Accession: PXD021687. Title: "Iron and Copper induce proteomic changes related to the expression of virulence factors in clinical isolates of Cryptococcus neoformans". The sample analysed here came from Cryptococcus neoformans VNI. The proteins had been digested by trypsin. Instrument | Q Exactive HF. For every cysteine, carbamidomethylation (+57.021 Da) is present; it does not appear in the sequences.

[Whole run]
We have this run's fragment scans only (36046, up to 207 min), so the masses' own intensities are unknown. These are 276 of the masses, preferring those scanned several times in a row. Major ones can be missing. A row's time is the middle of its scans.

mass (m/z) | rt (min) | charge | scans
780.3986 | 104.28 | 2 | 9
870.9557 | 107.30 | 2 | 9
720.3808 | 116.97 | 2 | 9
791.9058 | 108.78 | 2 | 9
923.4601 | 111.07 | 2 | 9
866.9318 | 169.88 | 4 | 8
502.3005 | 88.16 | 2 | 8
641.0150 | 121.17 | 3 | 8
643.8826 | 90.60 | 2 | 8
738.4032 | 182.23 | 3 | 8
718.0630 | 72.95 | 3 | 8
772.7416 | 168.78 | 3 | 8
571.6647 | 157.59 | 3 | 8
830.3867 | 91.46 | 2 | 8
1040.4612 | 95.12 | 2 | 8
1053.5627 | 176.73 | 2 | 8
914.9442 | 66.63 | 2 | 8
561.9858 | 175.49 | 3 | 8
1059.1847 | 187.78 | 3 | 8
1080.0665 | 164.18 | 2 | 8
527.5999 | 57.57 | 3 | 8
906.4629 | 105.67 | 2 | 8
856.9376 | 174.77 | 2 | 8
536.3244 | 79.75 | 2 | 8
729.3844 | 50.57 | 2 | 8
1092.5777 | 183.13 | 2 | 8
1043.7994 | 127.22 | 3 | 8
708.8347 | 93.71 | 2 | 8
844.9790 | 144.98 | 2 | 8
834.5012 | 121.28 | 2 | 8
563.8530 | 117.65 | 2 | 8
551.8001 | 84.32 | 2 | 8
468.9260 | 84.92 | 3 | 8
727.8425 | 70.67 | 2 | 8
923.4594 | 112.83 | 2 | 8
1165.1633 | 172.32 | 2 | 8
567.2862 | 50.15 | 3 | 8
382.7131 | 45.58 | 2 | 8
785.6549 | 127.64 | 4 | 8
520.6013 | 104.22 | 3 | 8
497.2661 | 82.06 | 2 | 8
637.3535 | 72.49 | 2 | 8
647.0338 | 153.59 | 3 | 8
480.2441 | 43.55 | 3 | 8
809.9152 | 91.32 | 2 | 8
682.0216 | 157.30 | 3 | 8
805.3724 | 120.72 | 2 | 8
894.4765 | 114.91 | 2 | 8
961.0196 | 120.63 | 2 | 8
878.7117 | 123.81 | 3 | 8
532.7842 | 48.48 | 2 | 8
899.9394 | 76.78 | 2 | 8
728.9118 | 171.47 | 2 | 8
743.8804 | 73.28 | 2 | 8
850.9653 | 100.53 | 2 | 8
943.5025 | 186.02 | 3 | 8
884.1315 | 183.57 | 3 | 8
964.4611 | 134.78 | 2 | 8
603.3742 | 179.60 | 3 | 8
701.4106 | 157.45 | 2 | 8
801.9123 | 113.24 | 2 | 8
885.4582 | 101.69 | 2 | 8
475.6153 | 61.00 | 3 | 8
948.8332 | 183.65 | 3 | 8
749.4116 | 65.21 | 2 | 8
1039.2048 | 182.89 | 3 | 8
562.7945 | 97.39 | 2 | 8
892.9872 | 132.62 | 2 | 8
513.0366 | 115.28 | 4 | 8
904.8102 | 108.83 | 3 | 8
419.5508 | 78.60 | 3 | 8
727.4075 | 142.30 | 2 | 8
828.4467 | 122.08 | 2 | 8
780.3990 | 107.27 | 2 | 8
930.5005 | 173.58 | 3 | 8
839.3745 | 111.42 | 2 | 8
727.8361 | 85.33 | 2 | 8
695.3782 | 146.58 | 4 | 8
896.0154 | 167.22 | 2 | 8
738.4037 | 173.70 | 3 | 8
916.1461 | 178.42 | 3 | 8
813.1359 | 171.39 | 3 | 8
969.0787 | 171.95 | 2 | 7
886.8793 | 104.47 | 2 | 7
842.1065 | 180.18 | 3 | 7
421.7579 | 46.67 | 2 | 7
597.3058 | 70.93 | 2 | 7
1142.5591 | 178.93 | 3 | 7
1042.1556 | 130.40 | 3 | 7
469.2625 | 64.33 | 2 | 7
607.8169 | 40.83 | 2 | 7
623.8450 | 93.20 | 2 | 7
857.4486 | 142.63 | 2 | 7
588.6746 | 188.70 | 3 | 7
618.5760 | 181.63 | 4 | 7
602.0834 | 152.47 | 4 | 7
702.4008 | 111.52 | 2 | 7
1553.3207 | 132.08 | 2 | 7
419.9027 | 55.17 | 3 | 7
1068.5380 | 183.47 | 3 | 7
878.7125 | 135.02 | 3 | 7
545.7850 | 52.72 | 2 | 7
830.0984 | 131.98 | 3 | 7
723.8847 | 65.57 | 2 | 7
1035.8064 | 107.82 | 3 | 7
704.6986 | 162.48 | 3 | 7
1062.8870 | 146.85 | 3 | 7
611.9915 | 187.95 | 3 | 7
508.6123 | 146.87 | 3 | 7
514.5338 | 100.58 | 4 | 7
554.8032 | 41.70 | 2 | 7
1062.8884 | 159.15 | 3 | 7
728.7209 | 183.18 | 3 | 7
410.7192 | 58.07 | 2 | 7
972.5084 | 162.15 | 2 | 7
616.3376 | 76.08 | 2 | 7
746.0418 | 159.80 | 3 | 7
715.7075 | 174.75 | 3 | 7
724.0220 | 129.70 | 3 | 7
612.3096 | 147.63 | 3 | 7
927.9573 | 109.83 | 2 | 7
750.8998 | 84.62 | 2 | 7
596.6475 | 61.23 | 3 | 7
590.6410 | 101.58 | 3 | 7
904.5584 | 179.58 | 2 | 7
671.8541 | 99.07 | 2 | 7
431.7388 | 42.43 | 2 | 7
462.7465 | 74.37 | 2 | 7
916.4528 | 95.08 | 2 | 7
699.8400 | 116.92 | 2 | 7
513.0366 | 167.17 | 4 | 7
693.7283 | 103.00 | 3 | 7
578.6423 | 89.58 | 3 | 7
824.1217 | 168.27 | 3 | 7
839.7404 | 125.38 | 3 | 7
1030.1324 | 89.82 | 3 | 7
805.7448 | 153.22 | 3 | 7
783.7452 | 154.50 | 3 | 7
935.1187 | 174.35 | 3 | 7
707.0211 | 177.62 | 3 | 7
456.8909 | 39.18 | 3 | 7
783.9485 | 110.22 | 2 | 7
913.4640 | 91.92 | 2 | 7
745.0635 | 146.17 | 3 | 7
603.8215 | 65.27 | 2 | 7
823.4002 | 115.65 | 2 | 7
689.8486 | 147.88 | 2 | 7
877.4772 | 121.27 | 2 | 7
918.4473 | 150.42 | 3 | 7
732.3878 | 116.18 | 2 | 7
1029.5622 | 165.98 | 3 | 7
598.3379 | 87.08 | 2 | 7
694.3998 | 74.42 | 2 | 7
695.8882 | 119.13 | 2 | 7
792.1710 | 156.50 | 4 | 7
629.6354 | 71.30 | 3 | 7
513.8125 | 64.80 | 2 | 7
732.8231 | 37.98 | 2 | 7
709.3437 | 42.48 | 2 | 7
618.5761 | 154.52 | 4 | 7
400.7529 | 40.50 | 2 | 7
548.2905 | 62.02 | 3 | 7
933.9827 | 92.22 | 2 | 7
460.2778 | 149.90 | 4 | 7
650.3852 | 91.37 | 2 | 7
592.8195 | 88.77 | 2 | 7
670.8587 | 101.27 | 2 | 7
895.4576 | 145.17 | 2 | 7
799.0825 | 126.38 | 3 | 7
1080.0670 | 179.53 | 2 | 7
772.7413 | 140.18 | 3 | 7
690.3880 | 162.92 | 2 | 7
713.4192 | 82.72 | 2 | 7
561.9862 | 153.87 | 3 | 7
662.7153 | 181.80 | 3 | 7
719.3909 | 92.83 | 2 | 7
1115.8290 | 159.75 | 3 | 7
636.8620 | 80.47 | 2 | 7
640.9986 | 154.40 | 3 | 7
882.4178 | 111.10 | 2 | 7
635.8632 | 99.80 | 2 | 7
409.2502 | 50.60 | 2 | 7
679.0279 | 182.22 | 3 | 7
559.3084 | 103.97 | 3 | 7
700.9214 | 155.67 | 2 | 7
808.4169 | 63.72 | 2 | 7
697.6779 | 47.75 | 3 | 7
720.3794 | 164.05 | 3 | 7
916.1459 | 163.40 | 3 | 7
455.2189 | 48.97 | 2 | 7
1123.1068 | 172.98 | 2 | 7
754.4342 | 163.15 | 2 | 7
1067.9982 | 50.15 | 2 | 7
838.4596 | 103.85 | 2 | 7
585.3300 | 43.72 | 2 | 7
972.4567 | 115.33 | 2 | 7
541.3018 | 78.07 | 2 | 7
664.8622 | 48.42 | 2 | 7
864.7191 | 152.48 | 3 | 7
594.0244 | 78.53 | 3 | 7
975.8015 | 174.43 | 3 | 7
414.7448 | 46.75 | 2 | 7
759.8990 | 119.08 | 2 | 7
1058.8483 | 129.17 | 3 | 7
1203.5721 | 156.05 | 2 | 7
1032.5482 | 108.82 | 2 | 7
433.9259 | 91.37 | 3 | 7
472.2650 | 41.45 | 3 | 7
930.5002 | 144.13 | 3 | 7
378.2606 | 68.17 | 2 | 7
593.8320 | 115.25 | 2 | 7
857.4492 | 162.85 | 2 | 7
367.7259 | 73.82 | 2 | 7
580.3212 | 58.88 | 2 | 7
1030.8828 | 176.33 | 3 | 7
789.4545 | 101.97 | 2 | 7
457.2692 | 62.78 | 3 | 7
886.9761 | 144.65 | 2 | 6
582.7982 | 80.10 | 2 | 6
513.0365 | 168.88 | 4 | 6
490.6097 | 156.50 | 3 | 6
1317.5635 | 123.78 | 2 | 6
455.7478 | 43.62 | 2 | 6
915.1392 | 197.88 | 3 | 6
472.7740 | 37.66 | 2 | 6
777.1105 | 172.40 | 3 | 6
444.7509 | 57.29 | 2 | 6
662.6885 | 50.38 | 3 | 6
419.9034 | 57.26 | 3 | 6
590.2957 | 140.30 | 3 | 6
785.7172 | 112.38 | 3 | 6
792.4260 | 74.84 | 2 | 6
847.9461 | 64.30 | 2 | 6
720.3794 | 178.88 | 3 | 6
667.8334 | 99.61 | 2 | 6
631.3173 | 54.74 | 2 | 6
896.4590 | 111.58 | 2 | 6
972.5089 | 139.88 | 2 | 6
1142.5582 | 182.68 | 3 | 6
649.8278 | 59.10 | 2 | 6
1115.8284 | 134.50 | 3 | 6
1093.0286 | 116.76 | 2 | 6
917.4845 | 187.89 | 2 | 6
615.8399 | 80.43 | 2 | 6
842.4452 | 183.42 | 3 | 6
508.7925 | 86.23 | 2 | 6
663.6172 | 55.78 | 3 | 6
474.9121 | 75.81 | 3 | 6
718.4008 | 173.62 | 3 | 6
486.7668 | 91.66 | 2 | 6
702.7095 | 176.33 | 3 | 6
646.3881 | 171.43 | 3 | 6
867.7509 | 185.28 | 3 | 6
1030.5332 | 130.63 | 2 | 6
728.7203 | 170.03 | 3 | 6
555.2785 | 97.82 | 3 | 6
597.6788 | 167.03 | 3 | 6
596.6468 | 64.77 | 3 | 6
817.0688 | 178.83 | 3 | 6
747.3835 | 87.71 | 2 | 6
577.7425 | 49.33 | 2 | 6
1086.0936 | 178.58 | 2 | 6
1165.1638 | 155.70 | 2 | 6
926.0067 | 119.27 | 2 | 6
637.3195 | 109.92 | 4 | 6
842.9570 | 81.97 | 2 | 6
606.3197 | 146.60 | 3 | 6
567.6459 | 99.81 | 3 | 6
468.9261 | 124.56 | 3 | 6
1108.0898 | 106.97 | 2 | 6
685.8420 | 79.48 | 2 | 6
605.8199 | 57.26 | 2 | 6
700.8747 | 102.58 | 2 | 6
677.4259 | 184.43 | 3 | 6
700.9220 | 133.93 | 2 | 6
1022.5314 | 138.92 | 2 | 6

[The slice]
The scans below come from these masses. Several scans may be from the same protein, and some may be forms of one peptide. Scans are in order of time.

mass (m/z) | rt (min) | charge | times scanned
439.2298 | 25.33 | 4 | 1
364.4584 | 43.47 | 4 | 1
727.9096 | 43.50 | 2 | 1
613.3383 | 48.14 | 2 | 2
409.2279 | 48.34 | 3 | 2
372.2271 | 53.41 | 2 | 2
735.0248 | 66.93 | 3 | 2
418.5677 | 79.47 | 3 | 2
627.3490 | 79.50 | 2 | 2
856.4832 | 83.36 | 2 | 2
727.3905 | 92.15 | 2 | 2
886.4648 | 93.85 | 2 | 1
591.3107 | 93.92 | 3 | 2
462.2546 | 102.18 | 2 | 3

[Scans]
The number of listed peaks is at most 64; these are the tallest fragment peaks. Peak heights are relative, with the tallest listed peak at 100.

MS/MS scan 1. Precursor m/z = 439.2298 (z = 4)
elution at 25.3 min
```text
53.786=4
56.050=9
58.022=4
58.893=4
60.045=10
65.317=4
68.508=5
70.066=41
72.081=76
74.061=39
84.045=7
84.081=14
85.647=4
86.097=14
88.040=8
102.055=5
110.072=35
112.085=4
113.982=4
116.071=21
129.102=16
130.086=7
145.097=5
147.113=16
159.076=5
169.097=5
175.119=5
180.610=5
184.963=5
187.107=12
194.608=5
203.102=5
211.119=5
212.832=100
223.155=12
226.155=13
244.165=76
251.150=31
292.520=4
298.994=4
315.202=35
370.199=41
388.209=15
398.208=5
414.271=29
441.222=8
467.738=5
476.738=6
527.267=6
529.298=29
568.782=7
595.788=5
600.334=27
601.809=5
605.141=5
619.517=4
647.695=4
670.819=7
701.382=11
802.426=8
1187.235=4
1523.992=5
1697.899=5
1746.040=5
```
Assignments:
* 147.113 = y1 +K
* 74.061 = y1 2+
* 244.165 = y2 +P
* 315.202 = y3 +A
* 414.271 = y4 +V
* 529.298 = y5 +D
* 600.334 = y6 +A
* 701.382 = y7 +T
* 802.426 = y8 +T
* 251.150 = b2 +HL
* 388.209 = b3 +H
* 194.608 = b3 2+
* 441.222 = b8 2+
* 476.738 = b9 2+ +A
* 527.267 = b10 2+ +T
* 670.819 = b13 2+ +TAD
* 129.102 = y1-H2O
* 130.086 = y1-NH3
* 226.155 = y2-H2O
* 370.199 = b3-H2O
* 467.738 = b9-H2O 2+
* 568.782 = b11-H2O 2+
* 223.155 = a2
* 159.076 = internal SA
* 169.097 = internal PA
* 203.102 = internal TT
* 60.045 = Imm-S
* 70.066 = Imm-P
* 72.081 = Imm-V
* 84.081 = Imm-K-NH3
* 86.097 = Imm-L/I
* 88.040 = Imm-D
* 110.072 = Imm-H
Peptide matches: {"HLHPATHSATTADVAPK": 0.99}
From: Trehalose synthase (CNAG_03113, J9VPC4)

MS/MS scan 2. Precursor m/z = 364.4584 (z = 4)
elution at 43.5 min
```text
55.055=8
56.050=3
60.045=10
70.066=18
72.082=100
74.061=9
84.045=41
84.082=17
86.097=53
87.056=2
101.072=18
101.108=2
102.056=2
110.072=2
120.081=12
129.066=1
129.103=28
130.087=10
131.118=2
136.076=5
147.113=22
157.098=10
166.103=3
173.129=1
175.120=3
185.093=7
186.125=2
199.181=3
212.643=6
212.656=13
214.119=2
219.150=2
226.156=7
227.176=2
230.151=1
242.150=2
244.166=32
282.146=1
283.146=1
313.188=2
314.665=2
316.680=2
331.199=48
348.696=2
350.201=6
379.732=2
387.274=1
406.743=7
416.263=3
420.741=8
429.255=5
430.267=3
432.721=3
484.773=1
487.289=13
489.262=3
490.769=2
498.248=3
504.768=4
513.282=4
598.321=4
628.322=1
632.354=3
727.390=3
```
Assignments:
* 147.113 = y1 +K
* 74.061 = y1 2+
* 244.166 = y2 +P
* 331.199 = y3 +S
* 166.103 = y3 2+
* 430.267 = y4 +V
* 487.289 = y5 +G
* 230.151 = b2 +TK
* 628.322 = b5 +FHN
* 314.665 = b5 2+
* 727.390 = b6 +V
* 420.741 = b7 2+ +L
* 484.773 = b8 2+ +Q
* 513.282 = b9 2+ +G
* 129.103 = y1-H2O
* 130.087 = y1-NH3
* 226.156 = y2-H2O
* 313.188 = y3-H2O
* 157.098 = y3-H2O 2+
* 598.321 = y6-NH3
* 504.768 = b9-NH3 2+
* 185.093 = internal SP
* 186.125 = internal NV-CO
* 214.119 = internal NV
* 242.150 = internal LQ
* 498.248 = internal FHNV
* 60.045 = Imm-S
* 70.066 = Imm-P
* 72.082 = Imm-V
* 84.045 = Imm-Q-NH3
* 84.082 = Imm-K-NH3
* 86.097 = Imm-L/I
* 87.056 = Imm-N
* 101.072 = Imm-Q
* 101.108 = Imm-K
* 110.072 = Imm-H
* 120.081 = Imm-F
Peptide matches: {"TKFHNVLQGVSPK": 0.99}
From: Trehalose synthase (CNAG_03113, J9VPC4)

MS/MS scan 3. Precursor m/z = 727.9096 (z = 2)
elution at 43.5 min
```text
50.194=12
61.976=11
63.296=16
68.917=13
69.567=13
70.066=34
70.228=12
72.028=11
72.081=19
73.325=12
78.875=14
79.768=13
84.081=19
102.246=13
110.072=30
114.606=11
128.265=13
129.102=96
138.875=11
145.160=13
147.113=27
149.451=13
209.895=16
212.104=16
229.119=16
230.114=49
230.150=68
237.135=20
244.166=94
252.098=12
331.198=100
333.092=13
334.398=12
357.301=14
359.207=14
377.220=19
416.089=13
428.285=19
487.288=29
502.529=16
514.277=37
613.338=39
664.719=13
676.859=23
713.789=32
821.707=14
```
Same neutral mass as scan 2, at another charge and at about the same time. Shared peaks include that scan's b2, y1, y2, y3 and y5.
Assignments:
* 147.113 = y1 +K
* 244.166 = y2 +P
* 331.198 = y3 +S
* 487.288 = y5 +GV
* 613.338 = y11 2+
* 230.150 = b2 +TK
* 377.220 = b3 +F
* 514.277 = b4 +H
* 129.102 = y1-H2O
* 359.207 = b3-H2O
* 70.066 = Imm-P
* 72.081 = Imm-V
* 84.081 = Imm-K-NH3
* 110.072 = Imm-H
Peptide matches: {"TKFHNVLQGVSPK": 0.99}
From: Trehalose synthase (CNAG_03113, J9VPC4)

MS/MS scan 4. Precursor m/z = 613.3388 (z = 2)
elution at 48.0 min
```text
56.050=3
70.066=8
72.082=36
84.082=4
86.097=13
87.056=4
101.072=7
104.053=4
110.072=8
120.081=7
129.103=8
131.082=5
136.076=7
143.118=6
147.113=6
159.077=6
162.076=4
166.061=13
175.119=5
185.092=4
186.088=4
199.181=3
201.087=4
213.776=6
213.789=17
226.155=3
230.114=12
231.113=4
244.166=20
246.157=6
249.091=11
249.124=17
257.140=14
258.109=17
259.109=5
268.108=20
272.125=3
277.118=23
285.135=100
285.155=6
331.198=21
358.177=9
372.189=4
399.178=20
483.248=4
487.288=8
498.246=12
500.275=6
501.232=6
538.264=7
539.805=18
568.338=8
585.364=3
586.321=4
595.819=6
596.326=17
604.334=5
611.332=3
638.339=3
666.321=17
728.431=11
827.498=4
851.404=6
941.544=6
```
Compared with scan 2, this peptide measures about 229.14 Da lighter. The peaks in common include scan 2's y1, y2, y3 and y5. Moved by the same mass: scan 2's b5 to 399.178 (b3 here), b6 to 498.246 (b4 here).
Assignments:
* 147.113 = y1 +K
* 244.166 = y2 +P
* 331.198 = y3 +S
* 487.288 = y5 +GV
* 728.431 = y7 +LQ
* 827.498 = y8 +V
* 941.544 = y9 +N
* 539.805 = y10 2+ +H
* 285.135 = b2 +FH
* 399.178 = b3 +N
* 498.246 = b4 +V
* 611.332 = b5 +L
* 129.103 = y1-H2O
* 226.155 = y2-H2O
* 483.248 = b9-NH3 2+
* 257.140 = a2
* 604.334 = p-H2O 2+
* 185.092 = internal SP
* 186.088 = internal QG
* 285.155 = internal QGV
* 372.189 = internal QGVS
* 70.066 = Imm-P
* 72.082 = Imm-V
* 84.082 = Imm-K-NH3
* 86.097 = Imm-L/I
* 87.056 = Imm-N
* 101.072 = Imm-Q
* 110.072 = Imm-H
* 120.081 = Imm-F
Peptide matches: {"FHNVLQGVSPK": 0.99}
From: Trehalose synthase (CNAG_03113, J9VPC4)

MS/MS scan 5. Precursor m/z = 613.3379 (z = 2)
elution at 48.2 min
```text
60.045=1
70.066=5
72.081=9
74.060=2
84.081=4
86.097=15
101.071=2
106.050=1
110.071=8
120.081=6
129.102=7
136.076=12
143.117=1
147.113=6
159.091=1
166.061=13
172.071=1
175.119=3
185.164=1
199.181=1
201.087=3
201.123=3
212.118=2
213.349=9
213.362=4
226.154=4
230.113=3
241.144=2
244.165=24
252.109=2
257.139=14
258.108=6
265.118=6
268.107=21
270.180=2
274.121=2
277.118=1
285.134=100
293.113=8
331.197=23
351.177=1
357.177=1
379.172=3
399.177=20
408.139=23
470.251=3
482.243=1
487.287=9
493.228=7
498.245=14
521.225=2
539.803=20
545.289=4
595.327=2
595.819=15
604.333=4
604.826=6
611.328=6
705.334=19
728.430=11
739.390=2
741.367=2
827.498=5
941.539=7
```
The same precursor as scan 4 and at about the same time. The peaks in common include that scan's y1, y2, y3, y5, y7, y8, y9 and y10 2+.
Assignments:
* 147.113 = y1 +K
* 244.165 = y2 +P
* 331.197 = y3 +S
* 487.287 = y5 +GV
* 728.430 = y7 +LQ
* 827.498 = y8 +V
* 941.539 = y9 +N
* 539.803 = y10 2+ +H
* 285.134 = b2 +FH
* 399.177 = b3 +N
* 498.245 = b4 +V
* 611.328 = b5 +L
* 739.390 = b6 +Q
* 129.102 = y1-H2O
* 226.154 = y2-H2O
* 257.139 = a2
* 470.251 = a4
* 604.333 = p-H2O 2+
* 604.826 = p-NH3 2+
* 252.109 = internal HN
* 351.177 = internal HNV
* 60.045 = Imm-S
* 70.066 = Imm-P
* 72.081 = Imm-V
* 84.081 = Imm-K-NH3
* 86.097 = Imm-L/I
* 101.071 = Imm-Q
* 110.071 = Imm-H
* 120.081 = Imm-F
Peptide matches: {"FHNVLQGVSPK": 0.99}
From: Trehalose synthase (CNAG_03113, J9VPC4)

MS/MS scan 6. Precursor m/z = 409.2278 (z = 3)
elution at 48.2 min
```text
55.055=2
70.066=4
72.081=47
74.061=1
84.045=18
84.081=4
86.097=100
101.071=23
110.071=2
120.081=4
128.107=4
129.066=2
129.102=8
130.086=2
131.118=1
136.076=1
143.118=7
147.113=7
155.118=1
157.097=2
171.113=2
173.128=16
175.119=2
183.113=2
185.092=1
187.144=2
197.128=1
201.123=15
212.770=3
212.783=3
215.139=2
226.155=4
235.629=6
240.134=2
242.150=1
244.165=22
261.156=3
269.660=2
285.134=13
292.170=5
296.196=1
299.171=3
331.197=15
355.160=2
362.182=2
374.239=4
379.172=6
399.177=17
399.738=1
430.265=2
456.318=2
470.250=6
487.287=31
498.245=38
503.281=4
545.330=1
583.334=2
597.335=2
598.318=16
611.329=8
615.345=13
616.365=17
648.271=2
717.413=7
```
Same neutral mass as scan 5, in a different charge state and at about the same time. Shared peaks include that scan's b2, b3, b4, b5, y1, y2, y3 and y5.
Assignments:
* 147.113 = y1 +K
* 74.061 = y1 2+
* 244.165 = y2 +P
* 331.197 = y3 +S
* 430.265 = y4 +V
* 487.287 = y5 +G
* 615.345 = y6 +Q
* 285.134 = b2 +FH
* 399.177 = b3 +N
* 498.245 = b4 +V
* 611.329 = b5 +L
* 129.102 = y1-H2O
* 130.086 = y1-NH3
* 226.155 = y2-H2O
* 157.097 = y3-H2O 2+
* 597.335 = y6-H2O
* 598.318 = y6-NH3
* 299.171 = y6-H2O 2+
* 470.250 = a4
* 583.334 = a5
* 185.092 = internal SP
* 242.150 = internal LQ
* 70.066 = Imm-P
* 72.081 = Imm-V
* 84.045 = Imm-Q-NH3
* 84.081 = Imm-K-NH3
* 86.097 = Imm-L/I
* 101.071 = Imm-Q
* 110.071 = Imm-H
* 120.081 = Imm-F
Peptide matches: {"FHNVLQGVSPK": 0.99}
From: Trehalose synthase (CNAG_03113, J9VPC4)
Looks chimeric with: VTLELGGK [z=2] - b2 201.123, y3 261.156, y4 374.239, y5 503.281, y6 616.365, y7 717.413

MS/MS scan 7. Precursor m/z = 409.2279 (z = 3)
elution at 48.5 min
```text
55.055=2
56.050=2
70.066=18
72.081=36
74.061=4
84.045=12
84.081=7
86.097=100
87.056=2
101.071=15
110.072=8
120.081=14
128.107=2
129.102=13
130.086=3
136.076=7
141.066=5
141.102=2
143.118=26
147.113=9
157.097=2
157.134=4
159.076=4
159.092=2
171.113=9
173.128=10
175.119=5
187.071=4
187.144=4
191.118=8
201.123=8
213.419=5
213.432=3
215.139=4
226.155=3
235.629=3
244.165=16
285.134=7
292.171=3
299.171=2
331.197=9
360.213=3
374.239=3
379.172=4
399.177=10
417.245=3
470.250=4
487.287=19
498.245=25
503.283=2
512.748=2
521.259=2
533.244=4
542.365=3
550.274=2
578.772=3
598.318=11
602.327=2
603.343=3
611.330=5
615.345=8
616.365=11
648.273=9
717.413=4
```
The same precursor as scan 6 and at about the same time. Shared peaks include that scan's b4, b5, y1, y1 2+, y2, y3, y5 and y6.
Assignments:
* 147.113 = y1 +K
* 74.061 = y1 2+
* 244.165 = y2 +P
* 331.197 = y3 +S
* 487.287 = y5 +GV
* 615.345 = y6 +Q
* 285.134 = b2 +FH
* 399.177 = b3 +N
* 498.245 = b4 +V
* 611.330 = b5 +L
* 129.102 = y1-H2O
* 130.086 = y1-NH3
* 226.155 = y2-H2O
* 157.097 = y3-H2O 2+
* 598.318 = y6-NH3
* 299.171 = y6-H2O 2+
* 470.250 = a4
* 70.066 = Imm-P
* 72.081 = Imm-V
* 84.045 = Imm-Q-NH3
* 84.081 = Imm-K-NH3
* 86.097 = Imm-L/I
* 87.056 = Imm-N
* 101.071 = Imm-Q
* 110.072 = Imm-H
* 120.081 = Imm-F
Peptide matches: {"FHNVLQGVSPK": 0.99}
From: Trehalose synthase (CNAG_03113, J9VPC4)
Looks chimeric with: VTLELGGK [z=2] - b2 201.123, y4 374.239, y5 503.283, y6 616.365, y7 717.413

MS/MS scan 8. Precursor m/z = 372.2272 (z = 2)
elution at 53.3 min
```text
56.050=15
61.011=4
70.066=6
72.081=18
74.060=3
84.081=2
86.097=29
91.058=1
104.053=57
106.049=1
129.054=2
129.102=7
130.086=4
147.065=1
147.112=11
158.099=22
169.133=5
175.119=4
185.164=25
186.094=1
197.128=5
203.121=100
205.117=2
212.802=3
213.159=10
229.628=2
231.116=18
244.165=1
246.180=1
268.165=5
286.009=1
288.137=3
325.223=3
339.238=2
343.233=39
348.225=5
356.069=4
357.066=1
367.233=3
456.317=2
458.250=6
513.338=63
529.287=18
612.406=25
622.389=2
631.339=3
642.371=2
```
Assignments:
* 147.112 = y1 +K
* 246.180 = y2 +V
* 343.233 = y3 +P
* 456.317 = y4 +L
* 513.338 = y5 +G
* 612.406 = y6 +V
* 231.116 = b2 +MV
* 288.137 = b3 +G
* 129.102 = y1-H2O
* 130.086 = y1-NH3
* 325.223 = y3-H2O
* 203.121 = a2
* 169.133 = internal PV-CO
* 197.128 = internal PV
* 268.165 = internal GLP
* 367.233 = internal VGLP
* 70.066 = Imm-P
* 72.081 = Imm-V
* 84.081 = Imm-K-NH3
* 86.097 = Imm-L/I
* 104.053 = Imm-M
Peptide matches: {"MVGLPVK": 0.99}
From: Trehalose synthase (CNAG_03113, J9VPC4)

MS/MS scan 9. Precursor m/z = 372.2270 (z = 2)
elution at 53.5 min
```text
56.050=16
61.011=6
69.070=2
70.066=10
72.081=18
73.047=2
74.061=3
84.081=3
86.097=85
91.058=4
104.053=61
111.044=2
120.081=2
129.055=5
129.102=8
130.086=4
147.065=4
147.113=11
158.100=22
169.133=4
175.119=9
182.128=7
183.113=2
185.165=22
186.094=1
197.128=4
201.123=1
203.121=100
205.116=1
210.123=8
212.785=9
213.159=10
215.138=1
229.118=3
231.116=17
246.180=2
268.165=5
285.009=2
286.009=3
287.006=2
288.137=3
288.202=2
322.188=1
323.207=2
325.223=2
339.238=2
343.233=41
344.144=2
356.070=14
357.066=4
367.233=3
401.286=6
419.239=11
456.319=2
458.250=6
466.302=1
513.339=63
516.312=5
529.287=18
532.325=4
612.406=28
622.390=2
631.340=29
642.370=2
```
Same precursor as scan 8 and at about the same time. The peaks in common include that scan's b2, b3, y1, y2, y3, y4, y5 and y6.
Assignments:
* 147.113 = y1 +K
* 246.180 = y2 +V
* 343.233 = y3 +P
* 456.319 = y4 +L
* 513.339 = y5 +G
* 612.406 = y6 +V
* 231.116 = b2 +MV
* 288.137 = b3 +G
* 129.102 = y1-H2O
* 130.086 = y1-NH3
* 325.223 = y3-H2O
* 203.121 = a2
* 169.133 = internal PV-CO
* 197.128 = internal PV
* 268.165 = internal GLP
* 367.233 = internal VGLP
* 70.066 = Imm-P
* 72.081 = Imm-V
* 84.081 = Imm-K-NH3
* 86.097 = Imm-L/I
* 104.053 = Imm-M
Peptide matches: {"MVGLPVK": 0.99}
From: Trehalose synthase (CNAG_03113, J9VPC4)

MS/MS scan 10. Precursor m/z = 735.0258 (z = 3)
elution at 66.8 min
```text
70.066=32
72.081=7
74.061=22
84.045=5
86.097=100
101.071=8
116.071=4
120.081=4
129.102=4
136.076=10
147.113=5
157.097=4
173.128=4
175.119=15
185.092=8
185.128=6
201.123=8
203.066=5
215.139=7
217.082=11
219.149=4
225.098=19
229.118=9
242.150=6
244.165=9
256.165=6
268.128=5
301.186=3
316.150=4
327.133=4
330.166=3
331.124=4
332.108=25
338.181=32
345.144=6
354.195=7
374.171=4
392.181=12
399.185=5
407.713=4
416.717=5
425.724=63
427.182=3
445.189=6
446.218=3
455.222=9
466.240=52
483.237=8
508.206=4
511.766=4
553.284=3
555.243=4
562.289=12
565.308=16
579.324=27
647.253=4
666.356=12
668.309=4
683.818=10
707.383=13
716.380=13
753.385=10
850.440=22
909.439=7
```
Assignments:
* 175.119 = y1 +R
* 565.308 = y4 +VQY
* 666.356 = y5 +T
* 753.385 = y6 +S
* 850.440 = y7 +P
* 425.724 = y7 2+
* 483.237 = y8 2+ +D
* 225.098 = b2 +SH
* 338.181 = b3 +I
* 466.240 = b4 +Q
* 579.324 = b5 +I
* 707.383 = b6 +Q
* 354.195 = b6 2+
* 909.439 = b8 +SD
* 455.222 = b8 2+
* 511.766 = b9 2+ +L
* 562.289 = b10 2+ +T
* 416.717 = y7-H2O 2+
* 446.218 = b8-H2O 2+
* 553.284 = b10-H2O 2+
* 668.309 = b12-H2O 2+
* 157.097 = internal PS-CO
* 173.128 = internal TV-CO
* 185.092 = internal PS
* 201.123 = internal TV
* 203.066 = internal SD
* 215.139 = internal LT
* 217.082 = internal TD
* 229.118 = internal DL
* 242.150 = internal IQ
* 316.150 = internal SDL
* 330.166 = internal DLT
* 331.124 = internal QSD
* 332.108 = internal TDD
* 445.189 = internal DLTD
* 70.066 = Imm-P
* 72.081 = Imm-V
* 74.061 = Imm-T
* 84.045 = Imm-Q-NH3
* 86.097 = Imm-L/I
* 101.071 = Imm-Q
* 136.076 = Imm-Y
Peptide matches: {"SHIQIQSDLTDDPSTVQYR": 0.99}
From: Trehalose synthase (CNAG_03113, J9VPC4)

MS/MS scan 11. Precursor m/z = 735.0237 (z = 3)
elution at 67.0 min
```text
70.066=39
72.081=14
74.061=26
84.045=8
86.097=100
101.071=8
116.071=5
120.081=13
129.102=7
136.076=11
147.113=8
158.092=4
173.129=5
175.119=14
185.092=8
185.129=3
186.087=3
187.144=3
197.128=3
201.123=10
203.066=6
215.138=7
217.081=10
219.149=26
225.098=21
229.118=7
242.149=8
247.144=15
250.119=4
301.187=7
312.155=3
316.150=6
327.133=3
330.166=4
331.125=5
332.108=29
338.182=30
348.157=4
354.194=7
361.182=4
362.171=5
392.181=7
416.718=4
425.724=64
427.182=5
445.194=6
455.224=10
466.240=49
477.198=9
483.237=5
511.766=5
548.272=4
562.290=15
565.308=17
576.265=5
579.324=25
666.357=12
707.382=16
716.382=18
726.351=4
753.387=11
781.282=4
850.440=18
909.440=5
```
Same precursor as scan 10 and at about the same time. The peaks in common include that scan's b10 2+, y1, y4, y5, y6, y7, y7 2+ and y8 2+.
Assignments:
* 175.119 = y1 +R
* 565.308 = y4 +VQY
* 666.357 = y5 +T
* 753.387 = y6 +S
* 850.440 = y7 +P
* 425.724 = y7 2+
* 483.237 = y8 2+ +D
* 225.098 = b2 +SH
* 338.182 = b3 +I
* 466.240 = b4 +Q
* 579.324 = b5 +I
* 707.382 = b6 +Q
* 354.194 = b6 2+
* 909.440 = b8 +SD
* 455.224 = b8 2+
* 511.766 = b9 2+ +L
* 562.290 = b10 2+ +T
* 158.092 = y1-NH3
* 416.718 = y7-H2O 2+
* 173.129 = internal TV-CO
* 185.092 = internal PS
* 187.144 = internal LT-CO
* 197.128 = internal LT-H2O
* 201.123 = internal TV
* 203.066 = internal SD
* 215.138 = internal LT
* 217.081 = internal TD
* 229.118 = internal DL
* 242.149 = internal IQ
* 312.155 = internal DLT-H2O
* 316.150 = internal SDL
* 330.166 = internal DLT
* 331.125 = internal QSD
* 332.108 = internal TDD
* 445.194 = internal DLTD
* 70.066 = Imm-P
* 72.081 = Imm-V
* 74.061 = Imm-T
* 84.045 = Imm-Q-NH3
* 86.097 = Imm-L/I
* 101.071 = Imm-Q
* 136.076 = Imm-Y
Peptide matches: {"SHIQIQSDLTDDPSTVQYR": 0.99}
From: Trehalose synthase (CNAG_03113, J9VPC4)

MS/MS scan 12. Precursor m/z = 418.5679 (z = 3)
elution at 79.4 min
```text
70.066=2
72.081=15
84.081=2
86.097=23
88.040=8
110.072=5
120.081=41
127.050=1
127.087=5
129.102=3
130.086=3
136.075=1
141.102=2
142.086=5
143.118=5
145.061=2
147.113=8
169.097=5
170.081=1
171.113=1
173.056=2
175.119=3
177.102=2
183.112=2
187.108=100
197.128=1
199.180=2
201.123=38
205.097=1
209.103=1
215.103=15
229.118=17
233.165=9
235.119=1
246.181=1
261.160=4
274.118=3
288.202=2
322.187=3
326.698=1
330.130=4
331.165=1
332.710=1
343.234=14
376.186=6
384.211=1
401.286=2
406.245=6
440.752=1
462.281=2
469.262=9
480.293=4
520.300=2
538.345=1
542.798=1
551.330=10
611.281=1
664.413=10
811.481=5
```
Assignments:
* 147.113 = y1 +K
* 246.181 = y2 +V
* 343.234 = y3 +P
* 480.293 = y4 +H
* 551.330 = y5 +A
* 664.413 = y6 +L
* 332.710 = y6 2+
* 811.481 = y7 +F
* 406.245 = y7 2+
* 520.300 = y9 2+ +DL
* 215.103 = b2 +DV
* 330.130 = b3 +D
* 129.102 = y1-H2O
* 130.086 = y1-NH3
* 462.281 = y4-H2O
* 88.040 = a1
* 187.108 = a2
* 197.128 = internal PV
* 201.123 = internal DL-CO
* 209.103 = internal AH
* 229.118 = internal DL
* 233.165 = internal LF-CO
* 235.119 = internal HP
* 261.160 = internal LF
* 322.187 = internal LAH
* 376.186 = internal DLF
* 70.066 = Imm-P
* 72.081 = Imm-V
* 84.081 = Imm-K-NH3
* 86.097 = Imm-L/I
* 110.072 = Imm-H
* 120.081 = Imm-F
Peptide matches: {"DVDLFLAHPVK": 0.99}
From: Trehalose synthase (CNAG_03113, J9VPC4)

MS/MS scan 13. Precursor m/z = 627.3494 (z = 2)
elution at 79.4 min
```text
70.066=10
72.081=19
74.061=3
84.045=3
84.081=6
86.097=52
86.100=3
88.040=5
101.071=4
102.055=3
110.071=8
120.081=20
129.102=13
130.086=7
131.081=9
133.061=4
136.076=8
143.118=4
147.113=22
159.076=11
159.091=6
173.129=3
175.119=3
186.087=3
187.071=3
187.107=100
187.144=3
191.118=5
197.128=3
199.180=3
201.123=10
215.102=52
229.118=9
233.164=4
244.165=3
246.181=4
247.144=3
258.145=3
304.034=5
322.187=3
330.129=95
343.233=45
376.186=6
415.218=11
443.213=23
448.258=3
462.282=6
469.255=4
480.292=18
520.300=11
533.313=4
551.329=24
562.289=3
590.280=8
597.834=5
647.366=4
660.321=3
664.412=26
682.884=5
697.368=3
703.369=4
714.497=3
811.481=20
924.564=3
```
The same neutral mass as scan 12, in a different charge state and at about the same time. The peaks in common include scan 12's y1, y2, y3, y4, y5, y6, y7 and y9 2+.
Assignments:
* 147.113 = y1 +K
* 246.181 = y2 +V
* 343.233 = y3 +P
* 480.292 = y4 +H
* 551.329 = y5 +A
* 664.412 = y6 +L
* 811.481 = y7 +F
* 924.564 = y8 +L
* 520.300 = y9 2+ +D
* 215.102 = b2 +DV
* 330.129 = b3 +D
* 443.213 = b4 +L
* 590.280 = b5 +F
* 703.369 = b6 +L
* 129.102 = y1-H2O
* 130.086 = y1-NH3
* 462.282 = y4-H2O
* 88.040 = a1
* 187.107 = a2
* 415.218 = a4
* 562.289 = a5
* 197.128 = internal PV
* 201.123 = internal DL-CO
* 229.118 = internal DL
* 322.187 = internal LAH
* 376.186 = internal DLF
* 469.255 = internal FLAH
* 70.066 = Imm-P
* 72.081 = Imm-V
* 84.081 = Imm-K-NH3
* 86.097 = Imm-L/I
* 110.071 = Imm-H
* 120.081 = Imm-F
Peptide matches: {"DVDLFLAHPVK": 0.99}
From: Trehalose synthase (CNAG_03113, J9VPC4)

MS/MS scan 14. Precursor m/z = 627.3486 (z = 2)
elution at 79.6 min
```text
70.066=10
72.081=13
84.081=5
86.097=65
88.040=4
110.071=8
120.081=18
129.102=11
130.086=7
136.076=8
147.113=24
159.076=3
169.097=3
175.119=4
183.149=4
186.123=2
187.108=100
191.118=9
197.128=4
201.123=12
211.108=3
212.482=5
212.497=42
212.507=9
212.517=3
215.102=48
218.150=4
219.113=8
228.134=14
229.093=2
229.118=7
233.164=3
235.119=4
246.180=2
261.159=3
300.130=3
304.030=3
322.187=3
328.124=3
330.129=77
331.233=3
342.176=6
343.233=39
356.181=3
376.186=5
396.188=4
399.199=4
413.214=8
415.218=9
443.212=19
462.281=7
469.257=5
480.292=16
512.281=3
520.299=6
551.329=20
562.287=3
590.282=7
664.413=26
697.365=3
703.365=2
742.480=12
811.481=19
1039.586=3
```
Same neutral mass as scan 12, in a different charge state and at about the same time. The peaks in common include scan 12's y1, y2, y3, y4, y5, y6, y7 and y9 2+.
Assignments:
* 147.113 = y1 +K
* 246.180 = y2 +V
* 343.233 = y3 +P
* 480.292 = y4 +H
* 551.329 = y5 +A
* 664.413 = y6 +L
* 811.481 = y7 +F
* 1039.586 = y9 +DL
* 520.299 = y9 2+
* 215.102 = b2 +DV
* 330.129 = b3 +D
* 443.212 = b4 +L
* 590.282 = b5 +F
* 703.365 = b6 +L
* 129.102 = y1-H2O
* 130.086 = y1-NH3
* 462.281 = y4-H2O
* 88.040 = a1
* 187.108 = a2
* 415.218 = a4
* 562.287 = a5
* 197.128 = internal PV
* 201.123 = internal DL-CO
* 229.118 = internal DL
* 233.164 = internal LF-CO
* 235.119 = internal HP
* 261.159 = internal LF
* 322.187 = internal LAH
* 376.186 = internal DLF
* 469.257 = internal FLAH
* 70.066 = Imm-P
* 72.081 = Imm-V
* 84.081 = Imm-K-NH3
* 86.097 = Imm-L/I
* 110.071 = Imm-H
* 120.081 = Imm-F
Peptide matches: {"DVDLFLAHPVK": 0.99}
From: Trehalose synthase (CNAG_03113, J9VPC4)

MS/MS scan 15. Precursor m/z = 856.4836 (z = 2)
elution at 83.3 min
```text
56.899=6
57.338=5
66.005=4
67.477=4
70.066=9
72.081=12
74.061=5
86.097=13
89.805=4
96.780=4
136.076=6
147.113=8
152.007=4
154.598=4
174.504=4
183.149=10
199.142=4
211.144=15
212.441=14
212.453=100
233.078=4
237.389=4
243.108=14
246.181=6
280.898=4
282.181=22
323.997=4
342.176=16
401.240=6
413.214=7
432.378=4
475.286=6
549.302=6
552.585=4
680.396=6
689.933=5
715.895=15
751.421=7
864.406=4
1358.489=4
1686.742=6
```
Assignments:
* 147.113 = y1 +K
* 246.181 = y2 +V
* 475.286 = y5 +SAA
* 715.895 = y16 2+
* 211.144 = b2 +LP
* 282.181 = b3 +A
* 680.396 = b7
* 549.302 = b6-H2O
* 183.149 = a2
* 70.066 = Imm-P
* 72.081 = Imm-V
* 74.061 = Imm-T
* 86.097 = Imm-L/I
Peptide matches: {"LPAPSTIASGTAAVSAAVK": 0.90}
From: Trehalose synthase (CNAG_03113, J9VPC4)

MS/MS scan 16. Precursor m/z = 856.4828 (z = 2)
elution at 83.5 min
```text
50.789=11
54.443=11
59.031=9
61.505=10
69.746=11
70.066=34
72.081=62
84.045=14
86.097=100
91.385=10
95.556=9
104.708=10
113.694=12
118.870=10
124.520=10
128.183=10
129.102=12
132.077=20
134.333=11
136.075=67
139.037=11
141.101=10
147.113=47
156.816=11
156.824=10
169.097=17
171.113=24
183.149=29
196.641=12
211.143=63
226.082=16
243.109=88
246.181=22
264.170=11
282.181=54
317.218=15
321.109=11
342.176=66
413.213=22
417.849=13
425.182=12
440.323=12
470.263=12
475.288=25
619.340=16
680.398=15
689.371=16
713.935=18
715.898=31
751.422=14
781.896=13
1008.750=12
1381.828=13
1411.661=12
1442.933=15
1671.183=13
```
Same precursor as scan 15 and at about the same time. Recurring here: scan 15's b2, b3, b7, y1, y2, y5 and y16 2+.
Assignments:
* 147.113 = y1 +K
* 246.181 = y2 +V
* 317.218 = y3 +A
* 475.288 = y5 +SA
* 715.898 = y16 2+
* 211.143 = b2 +LP
* 282.181 = b3 +A
* 680.398 = b7
* 129.102 = y1-H2O
* 264.170 = b3-H2O
* 183.149 = a2
* 141.101 = internal PA-CO
* 169.097 = internal PA
* 171.113 = internal AV
* 470.263 = internal PSTIA
* 70.066 = Imm-P
* 72.081 = Imm-V
* 86.097 = Imm-L/I
Peptide matches: {"LPAPSTIASGTAAVSAAVK": 0.90}
From: Trehalose synthase (CNAG_03113, J9VPC4)

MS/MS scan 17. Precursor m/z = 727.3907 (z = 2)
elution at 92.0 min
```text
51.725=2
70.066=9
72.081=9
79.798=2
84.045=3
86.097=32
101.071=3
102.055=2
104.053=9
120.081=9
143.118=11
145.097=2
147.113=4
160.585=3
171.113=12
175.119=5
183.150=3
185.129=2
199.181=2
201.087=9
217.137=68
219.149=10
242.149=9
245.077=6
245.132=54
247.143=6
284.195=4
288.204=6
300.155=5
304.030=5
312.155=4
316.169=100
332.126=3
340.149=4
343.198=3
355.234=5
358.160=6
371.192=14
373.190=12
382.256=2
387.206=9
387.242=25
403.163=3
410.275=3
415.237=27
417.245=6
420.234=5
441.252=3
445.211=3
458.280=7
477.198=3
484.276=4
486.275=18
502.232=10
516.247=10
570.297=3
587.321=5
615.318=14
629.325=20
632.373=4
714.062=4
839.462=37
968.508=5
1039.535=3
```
Assignments:
* 175.119 = y1 +R
* 288.204 = y2 +L
* 417.245 = y3 +E
* 629.325 = y5 +PD
* 839.462 = y7 +PI
* 420.234 = y7 2+
* 968.508 = y8 +E
* 1039.535 = y9 +A
* 245.132 = b2 +MI
* 316.169 = b3 +A
* 415.237 = b4 +V
* 486.275 = b5 +A
* 615.318 = b6 +E
* 217.137 = a2
* 387.242 = a4
* 458.280 = a5
* 587.321 = a6
* 143.118 = internal AV-CO
* 171.113 = internal AV
* 185.129 = internal IA
* 201.087 = internal AE
* 242.149 = internal AVA
* 245.077 = internal DE
* 284.195 = internal IAV
* 300.155 = internal VAE
* 340.149 = internal DEL-H2O
* 355.234 = internal IAVA
* 358.160 = internal DEL
* 371.192 = internal AVAE
* 70.066 = Imm-P
* 72.081 = Imm-V
* 84.045 = Imm-E-H2O
* 86.097 = Imm-L/I
* 102.055 = Imm-E
* 104.053 = Imm-M
Peptide matches: {"MIAVAEPIPDELR": 0.99}
From: Trehalose synthase (CNAG_03113, J9VPC4)

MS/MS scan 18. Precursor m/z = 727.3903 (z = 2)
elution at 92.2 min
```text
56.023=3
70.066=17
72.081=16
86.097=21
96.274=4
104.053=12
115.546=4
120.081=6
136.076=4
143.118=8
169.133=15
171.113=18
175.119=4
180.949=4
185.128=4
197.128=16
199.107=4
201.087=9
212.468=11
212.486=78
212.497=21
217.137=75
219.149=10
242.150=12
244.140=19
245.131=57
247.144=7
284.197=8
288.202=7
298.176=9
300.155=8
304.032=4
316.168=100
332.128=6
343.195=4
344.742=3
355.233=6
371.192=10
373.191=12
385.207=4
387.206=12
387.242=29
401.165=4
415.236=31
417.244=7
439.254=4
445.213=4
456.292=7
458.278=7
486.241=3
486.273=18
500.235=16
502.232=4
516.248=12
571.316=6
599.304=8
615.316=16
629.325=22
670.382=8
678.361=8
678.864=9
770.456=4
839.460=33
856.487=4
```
Same precursor as scan 17 and at about the same time. The peaks in common include that scan's b4, b5, b6, y1, y2, y3, y5 and y7.
Assignments:
* 175.119 = y1 +R
* 288.202 = y2 +L
* 417.244 = y3 +E
* 629.325 = y5 +PD
* 839.460 = y7 +PI
* 245.131 = b2 +MI
* 316.168 = b3 +A
* 415.236 = b4 +V
* 486.273 = b5 +A
* 615.316 = b6 +E
* 217.137 = a2
* 387.242 = a4
* 458.278 = a5
* 143.118 = internal AV-CO
* 171.113 = internal AV
* 185.128 = internal IA
* 201.087 = internal AE
* 242.150 = internal AVA
* 284.197 = internal IAV
* 300.155 = internal VAE
* 355.233 = internal IAVA
* 371.192 = internal AVAE
* 70.066 = Imm-P
* 72.081 = Imm-V
* 86.097 = Imm-L/I
* 104.053 = Imm-M
Peptide matches: {"MIAVAEPIPDELR": 0.99}
From: Trehalose synthase (CNAG_03113, J9VPC4)

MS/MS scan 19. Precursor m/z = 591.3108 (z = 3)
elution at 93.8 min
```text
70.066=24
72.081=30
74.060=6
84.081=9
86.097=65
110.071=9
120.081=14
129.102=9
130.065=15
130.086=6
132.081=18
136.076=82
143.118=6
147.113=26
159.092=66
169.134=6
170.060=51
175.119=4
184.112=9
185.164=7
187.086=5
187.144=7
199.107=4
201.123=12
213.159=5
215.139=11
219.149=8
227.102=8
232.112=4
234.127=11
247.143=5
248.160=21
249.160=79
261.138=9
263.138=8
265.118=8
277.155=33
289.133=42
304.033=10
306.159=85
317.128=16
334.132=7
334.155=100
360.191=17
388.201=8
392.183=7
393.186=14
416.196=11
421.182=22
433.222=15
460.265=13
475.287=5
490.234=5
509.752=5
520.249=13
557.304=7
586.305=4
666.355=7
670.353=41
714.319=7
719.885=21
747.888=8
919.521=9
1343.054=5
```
Assignments:
* 147.113 = y1 +K
* 74.060 = y1 2+
* 248.160 = y2 +T
* 475.287 = y4 +NI
* 919.521 = y8
* 460.265 = y8 2+
* 557.304 = y10 2+ +GH
* 670.353 = y12 2+ +PE
* 719.885 = y13 2+ +V
* 334.155 = b2 +WF
* 433.222 = b3 +V
* 129.102 = y1-H2O
* 130.086 = y1-NH3
* 306.159 = a2
* 187.144 = internal IT-CO
* 199.107 = internal PT
* 201.123 = internal TV
* 215.139 = internal IT
* 219.149 = internal FV-CO
* 227.102 = internal PE
* 247.143 = internal FV
* 393.186 = internal GHPT
* 421.182 = internal PEGH
* 70.066 = Imm-P
* 72.081 = Imm-V
* 84.081 = Imm-K-NH3
* 86.097 = Imm-L/I
* 110.071 = Imm-H
* 120.081 = Imm-F
* 159.092 = Imm-W
Peptide matches: {"WFVPEGHPTVFNITK": 0.99}
From: Trehalose synthase (CNAG_03113, J9VPC4)

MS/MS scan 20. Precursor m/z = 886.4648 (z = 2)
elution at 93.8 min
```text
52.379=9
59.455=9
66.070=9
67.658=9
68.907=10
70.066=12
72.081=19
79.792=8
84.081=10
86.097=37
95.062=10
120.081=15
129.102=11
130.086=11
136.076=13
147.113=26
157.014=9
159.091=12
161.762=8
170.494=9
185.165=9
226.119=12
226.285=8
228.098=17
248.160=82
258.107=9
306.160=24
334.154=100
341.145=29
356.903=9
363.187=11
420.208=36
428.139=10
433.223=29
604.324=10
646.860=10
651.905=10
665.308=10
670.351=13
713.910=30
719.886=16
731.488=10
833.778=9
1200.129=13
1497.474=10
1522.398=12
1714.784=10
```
The same neutral mass as scan 19, in a different charge state and at about the same time. Shared peaks include that scan's b2, b3, y1, y2, y12 2+ and y13 2+.
Assignments:
* 147.113 = y1 +K
* 248.160 = y2 +T
* 670.351 = y12 2+
* 719.886 = y13 2+ +V
* 334.154 = b2 +WF
* 433.223 = b3 +V
* 129.102 = y1-H2O
* 130.086 = y1-NH3
* 306.160 = a2
* 70.066 = Imm-P
* 72.081 = Imm-V
* 84.081 = Imm-K-NH3
* 86.097 = Imm-L/I
* 120.081 = Imm-F
* 159.091 = Imm-W
Peptide matches: {"WFVPEGHPTVFNITK": 0.90}
From: Trehalose synthase (CNAG_03113, J9VPC4)

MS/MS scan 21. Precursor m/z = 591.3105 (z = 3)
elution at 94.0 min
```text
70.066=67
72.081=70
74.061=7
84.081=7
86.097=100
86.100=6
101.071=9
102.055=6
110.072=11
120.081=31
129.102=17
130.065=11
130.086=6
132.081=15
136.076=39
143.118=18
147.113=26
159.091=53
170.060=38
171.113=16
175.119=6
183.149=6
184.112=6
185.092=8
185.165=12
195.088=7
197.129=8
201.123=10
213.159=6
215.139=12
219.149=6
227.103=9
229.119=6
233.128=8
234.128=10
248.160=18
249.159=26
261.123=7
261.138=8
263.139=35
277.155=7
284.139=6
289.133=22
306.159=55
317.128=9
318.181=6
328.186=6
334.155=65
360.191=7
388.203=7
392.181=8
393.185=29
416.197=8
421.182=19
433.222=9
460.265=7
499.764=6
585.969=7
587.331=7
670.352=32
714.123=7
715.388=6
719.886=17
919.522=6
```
Same precursor as scan 19 and at about the same time. Shared peaks include scan 19's b3, y1, y1 2+, y2, y8, y8 2+, y12 2+ and y13 2+.
Assignments:
* 147.113 = y1 +K
* 74.061 = y1 2+
* 248.160 = y2 +T
* 919.522 = y8
* 460.265 = y8 2+
* 670.352 = y12 2+
* 719.886 = y13 2+ +V
* 334.155 = b2 +WF
* 433.222 = b3 +V
* 129.102 = y1-H2O
* 130.086 = y1-NH3
* 306.159 = a2
* 195.088 = internal GH
* 197.129 = internal VP
* 201.123 = internal TV
* 215.139 = internal IT
* 227.103 = internal PE
* 393.185 = internal GHPT
* 421.182 = internal PEGH
* 70.066 = Imm-P
* 72.081 = Imm-V
* 84.081 = Imm-K-NH3
* 86.097 = Imm-L/I
* 102.055 = Imm-E
* 110.072 = Imm-H
* 120.081 = Imm-F
* 159.091 = Imm-W
Peptide matches: {"WFVPEGHPTVFNITK": 0.90}
From: Trehalose synthase (CNAG_03113, J9VPC4)

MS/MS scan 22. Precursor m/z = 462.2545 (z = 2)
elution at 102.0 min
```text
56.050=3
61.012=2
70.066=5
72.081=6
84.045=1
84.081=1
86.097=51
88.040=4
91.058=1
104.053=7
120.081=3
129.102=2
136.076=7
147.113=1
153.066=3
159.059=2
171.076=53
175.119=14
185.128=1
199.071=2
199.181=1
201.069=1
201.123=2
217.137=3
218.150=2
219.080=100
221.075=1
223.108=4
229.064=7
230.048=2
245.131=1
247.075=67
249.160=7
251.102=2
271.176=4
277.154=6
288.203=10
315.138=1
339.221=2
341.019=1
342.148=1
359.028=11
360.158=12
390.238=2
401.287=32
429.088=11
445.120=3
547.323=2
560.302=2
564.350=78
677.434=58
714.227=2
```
Assignments:
* 175.119 = y1 +R
* 288.203 = y2 +L
* 401.287 = y3 +L
* 564.350 = y4 +Y
* 677.434 = y5 +L
* 339.221 = y5 2+
* 247.075 = b2 +DM
* 360.158 = b3 +L
* 271.176 = y2-NH3
* 547.323 = y4-NH3
* 229.064 = b2-H2O
* 342.148 = b3-H2O
* 88.040 = a1
* 219.080 = a2
* 217.137 = internal ML-CO
* 245.131 = internal ML
* 249.160 = internal LY-CO
* 277.154 = internal LY
* 390.238 = internal LYL
* 86.097 = Imm-L/I
* 104.053 = Imm-M
* 136.076 = Imm-Y
Peptide matches: {"DMLYLLR": 0.99}
From: Trehalose synthase (CNAG_03113, J9VPC4)

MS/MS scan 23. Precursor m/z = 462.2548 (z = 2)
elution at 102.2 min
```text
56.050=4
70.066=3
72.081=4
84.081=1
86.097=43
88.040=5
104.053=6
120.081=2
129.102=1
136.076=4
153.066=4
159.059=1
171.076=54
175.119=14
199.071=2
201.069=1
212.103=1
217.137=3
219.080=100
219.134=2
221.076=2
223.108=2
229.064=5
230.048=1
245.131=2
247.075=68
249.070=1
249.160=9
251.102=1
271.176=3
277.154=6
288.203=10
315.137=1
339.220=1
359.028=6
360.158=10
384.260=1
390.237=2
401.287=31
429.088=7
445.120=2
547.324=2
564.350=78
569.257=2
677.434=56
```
Same precursor as scan 22 and at about the same time. Recurring here: that scan's b2, b3, y1, y2, y3, y4, y5 and y5 2+.
Assignments:
* 175.119 = y1 +R
* 288.203 = y2 +L
* 401.287 = y3 +L
* 564.350 = y4 +Y
* 677.434 = y5 +L
* 339.220 = y5 2+
* 247.075 = b2 +DM
* 360.158 = b3 +L
* 271.176 = y2-NH3
* 384.260 = y3-NH3
* 547.324 = y4-NH3
* 229.064 = b2-H2O
* 88.040 = a1
* 219.080 = a2
* 217.137 = internal ML-CO
* 245.131 = internal ML
* 249.160 = internal LY-CO
* 277.154 = internal LY
* 390.237 = internal LYL
* 86.097 = Imm-L/I
* 104.053 = Imm-M
* 136.076 = Imm-Y
Peptide matches: {"DMLYLLR": 0.99}
From: Trehalose synthase (CNAG_03113, J9VPC4)

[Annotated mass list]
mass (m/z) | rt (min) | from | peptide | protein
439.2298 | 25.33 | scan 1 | HLHPATHSATTADVAPK | Trehalose synthase (J9VPC4)
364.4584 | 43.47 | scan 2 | TKFHNVLQGVSPK | Trehalose synthase (J9VPC4)
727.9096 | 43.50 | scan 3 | TKFHNVLQGVSPK | Trehalose synthase (J9VPC4)
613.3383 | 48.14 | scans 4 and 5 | FHNVLQGVSPK | Trehalose synthase (J9VPC4)
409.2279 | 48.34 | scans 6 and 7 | FHNVLQGVSPK | Trehalose synthase (J9VPC4)
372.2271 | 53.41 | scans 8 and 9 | MVGLPVK | Trehalose synthase (J9VPC4)
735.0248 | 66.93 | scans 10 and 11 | SHIQIQSDLTDDPSTVQYR | Trehalose synthase (J9VPC4)
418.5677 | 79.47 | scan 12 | DVDLFLAHPVK | Trehalose synthase (J9VPC4)
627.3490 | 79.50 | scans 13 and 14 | DVDLFLAHPVK | Trehalose synthase (J9VPC4)
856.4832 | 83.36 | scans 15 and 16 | LPAPSTIASGTAAVSAAVK | Trehalose synthase (J9VPC4)
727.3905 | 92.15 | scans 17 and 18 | MIAVAEPIPDELR | Trehalose synthase (J9VPC4)
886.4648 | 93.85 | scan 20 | WFVPEGHPTVFNITK | Trehalose synthase (J9VPC4)
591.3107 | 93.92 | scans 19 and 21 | WFVPEGHPTVFNITK | Trehalose synthase (J9VPC4)
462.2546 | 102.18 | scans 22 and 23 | DMLYLLR | Trehalose synthase (J9VPC4)

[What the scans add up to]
- Scans 1, 2, 3, 4, 5, 6, 7, 8, 9, 10, 11, 12, 13, 14, 15, 16, 17, 18, 19, 20, 21, 22 and 23: 10 peptides of Trehalose synthase (CNAG_03113, J9VPC4). These scans cover residues 92-98, 110-122, 154-189, 260-294, 355-373 and 384-394 of its 734 residues.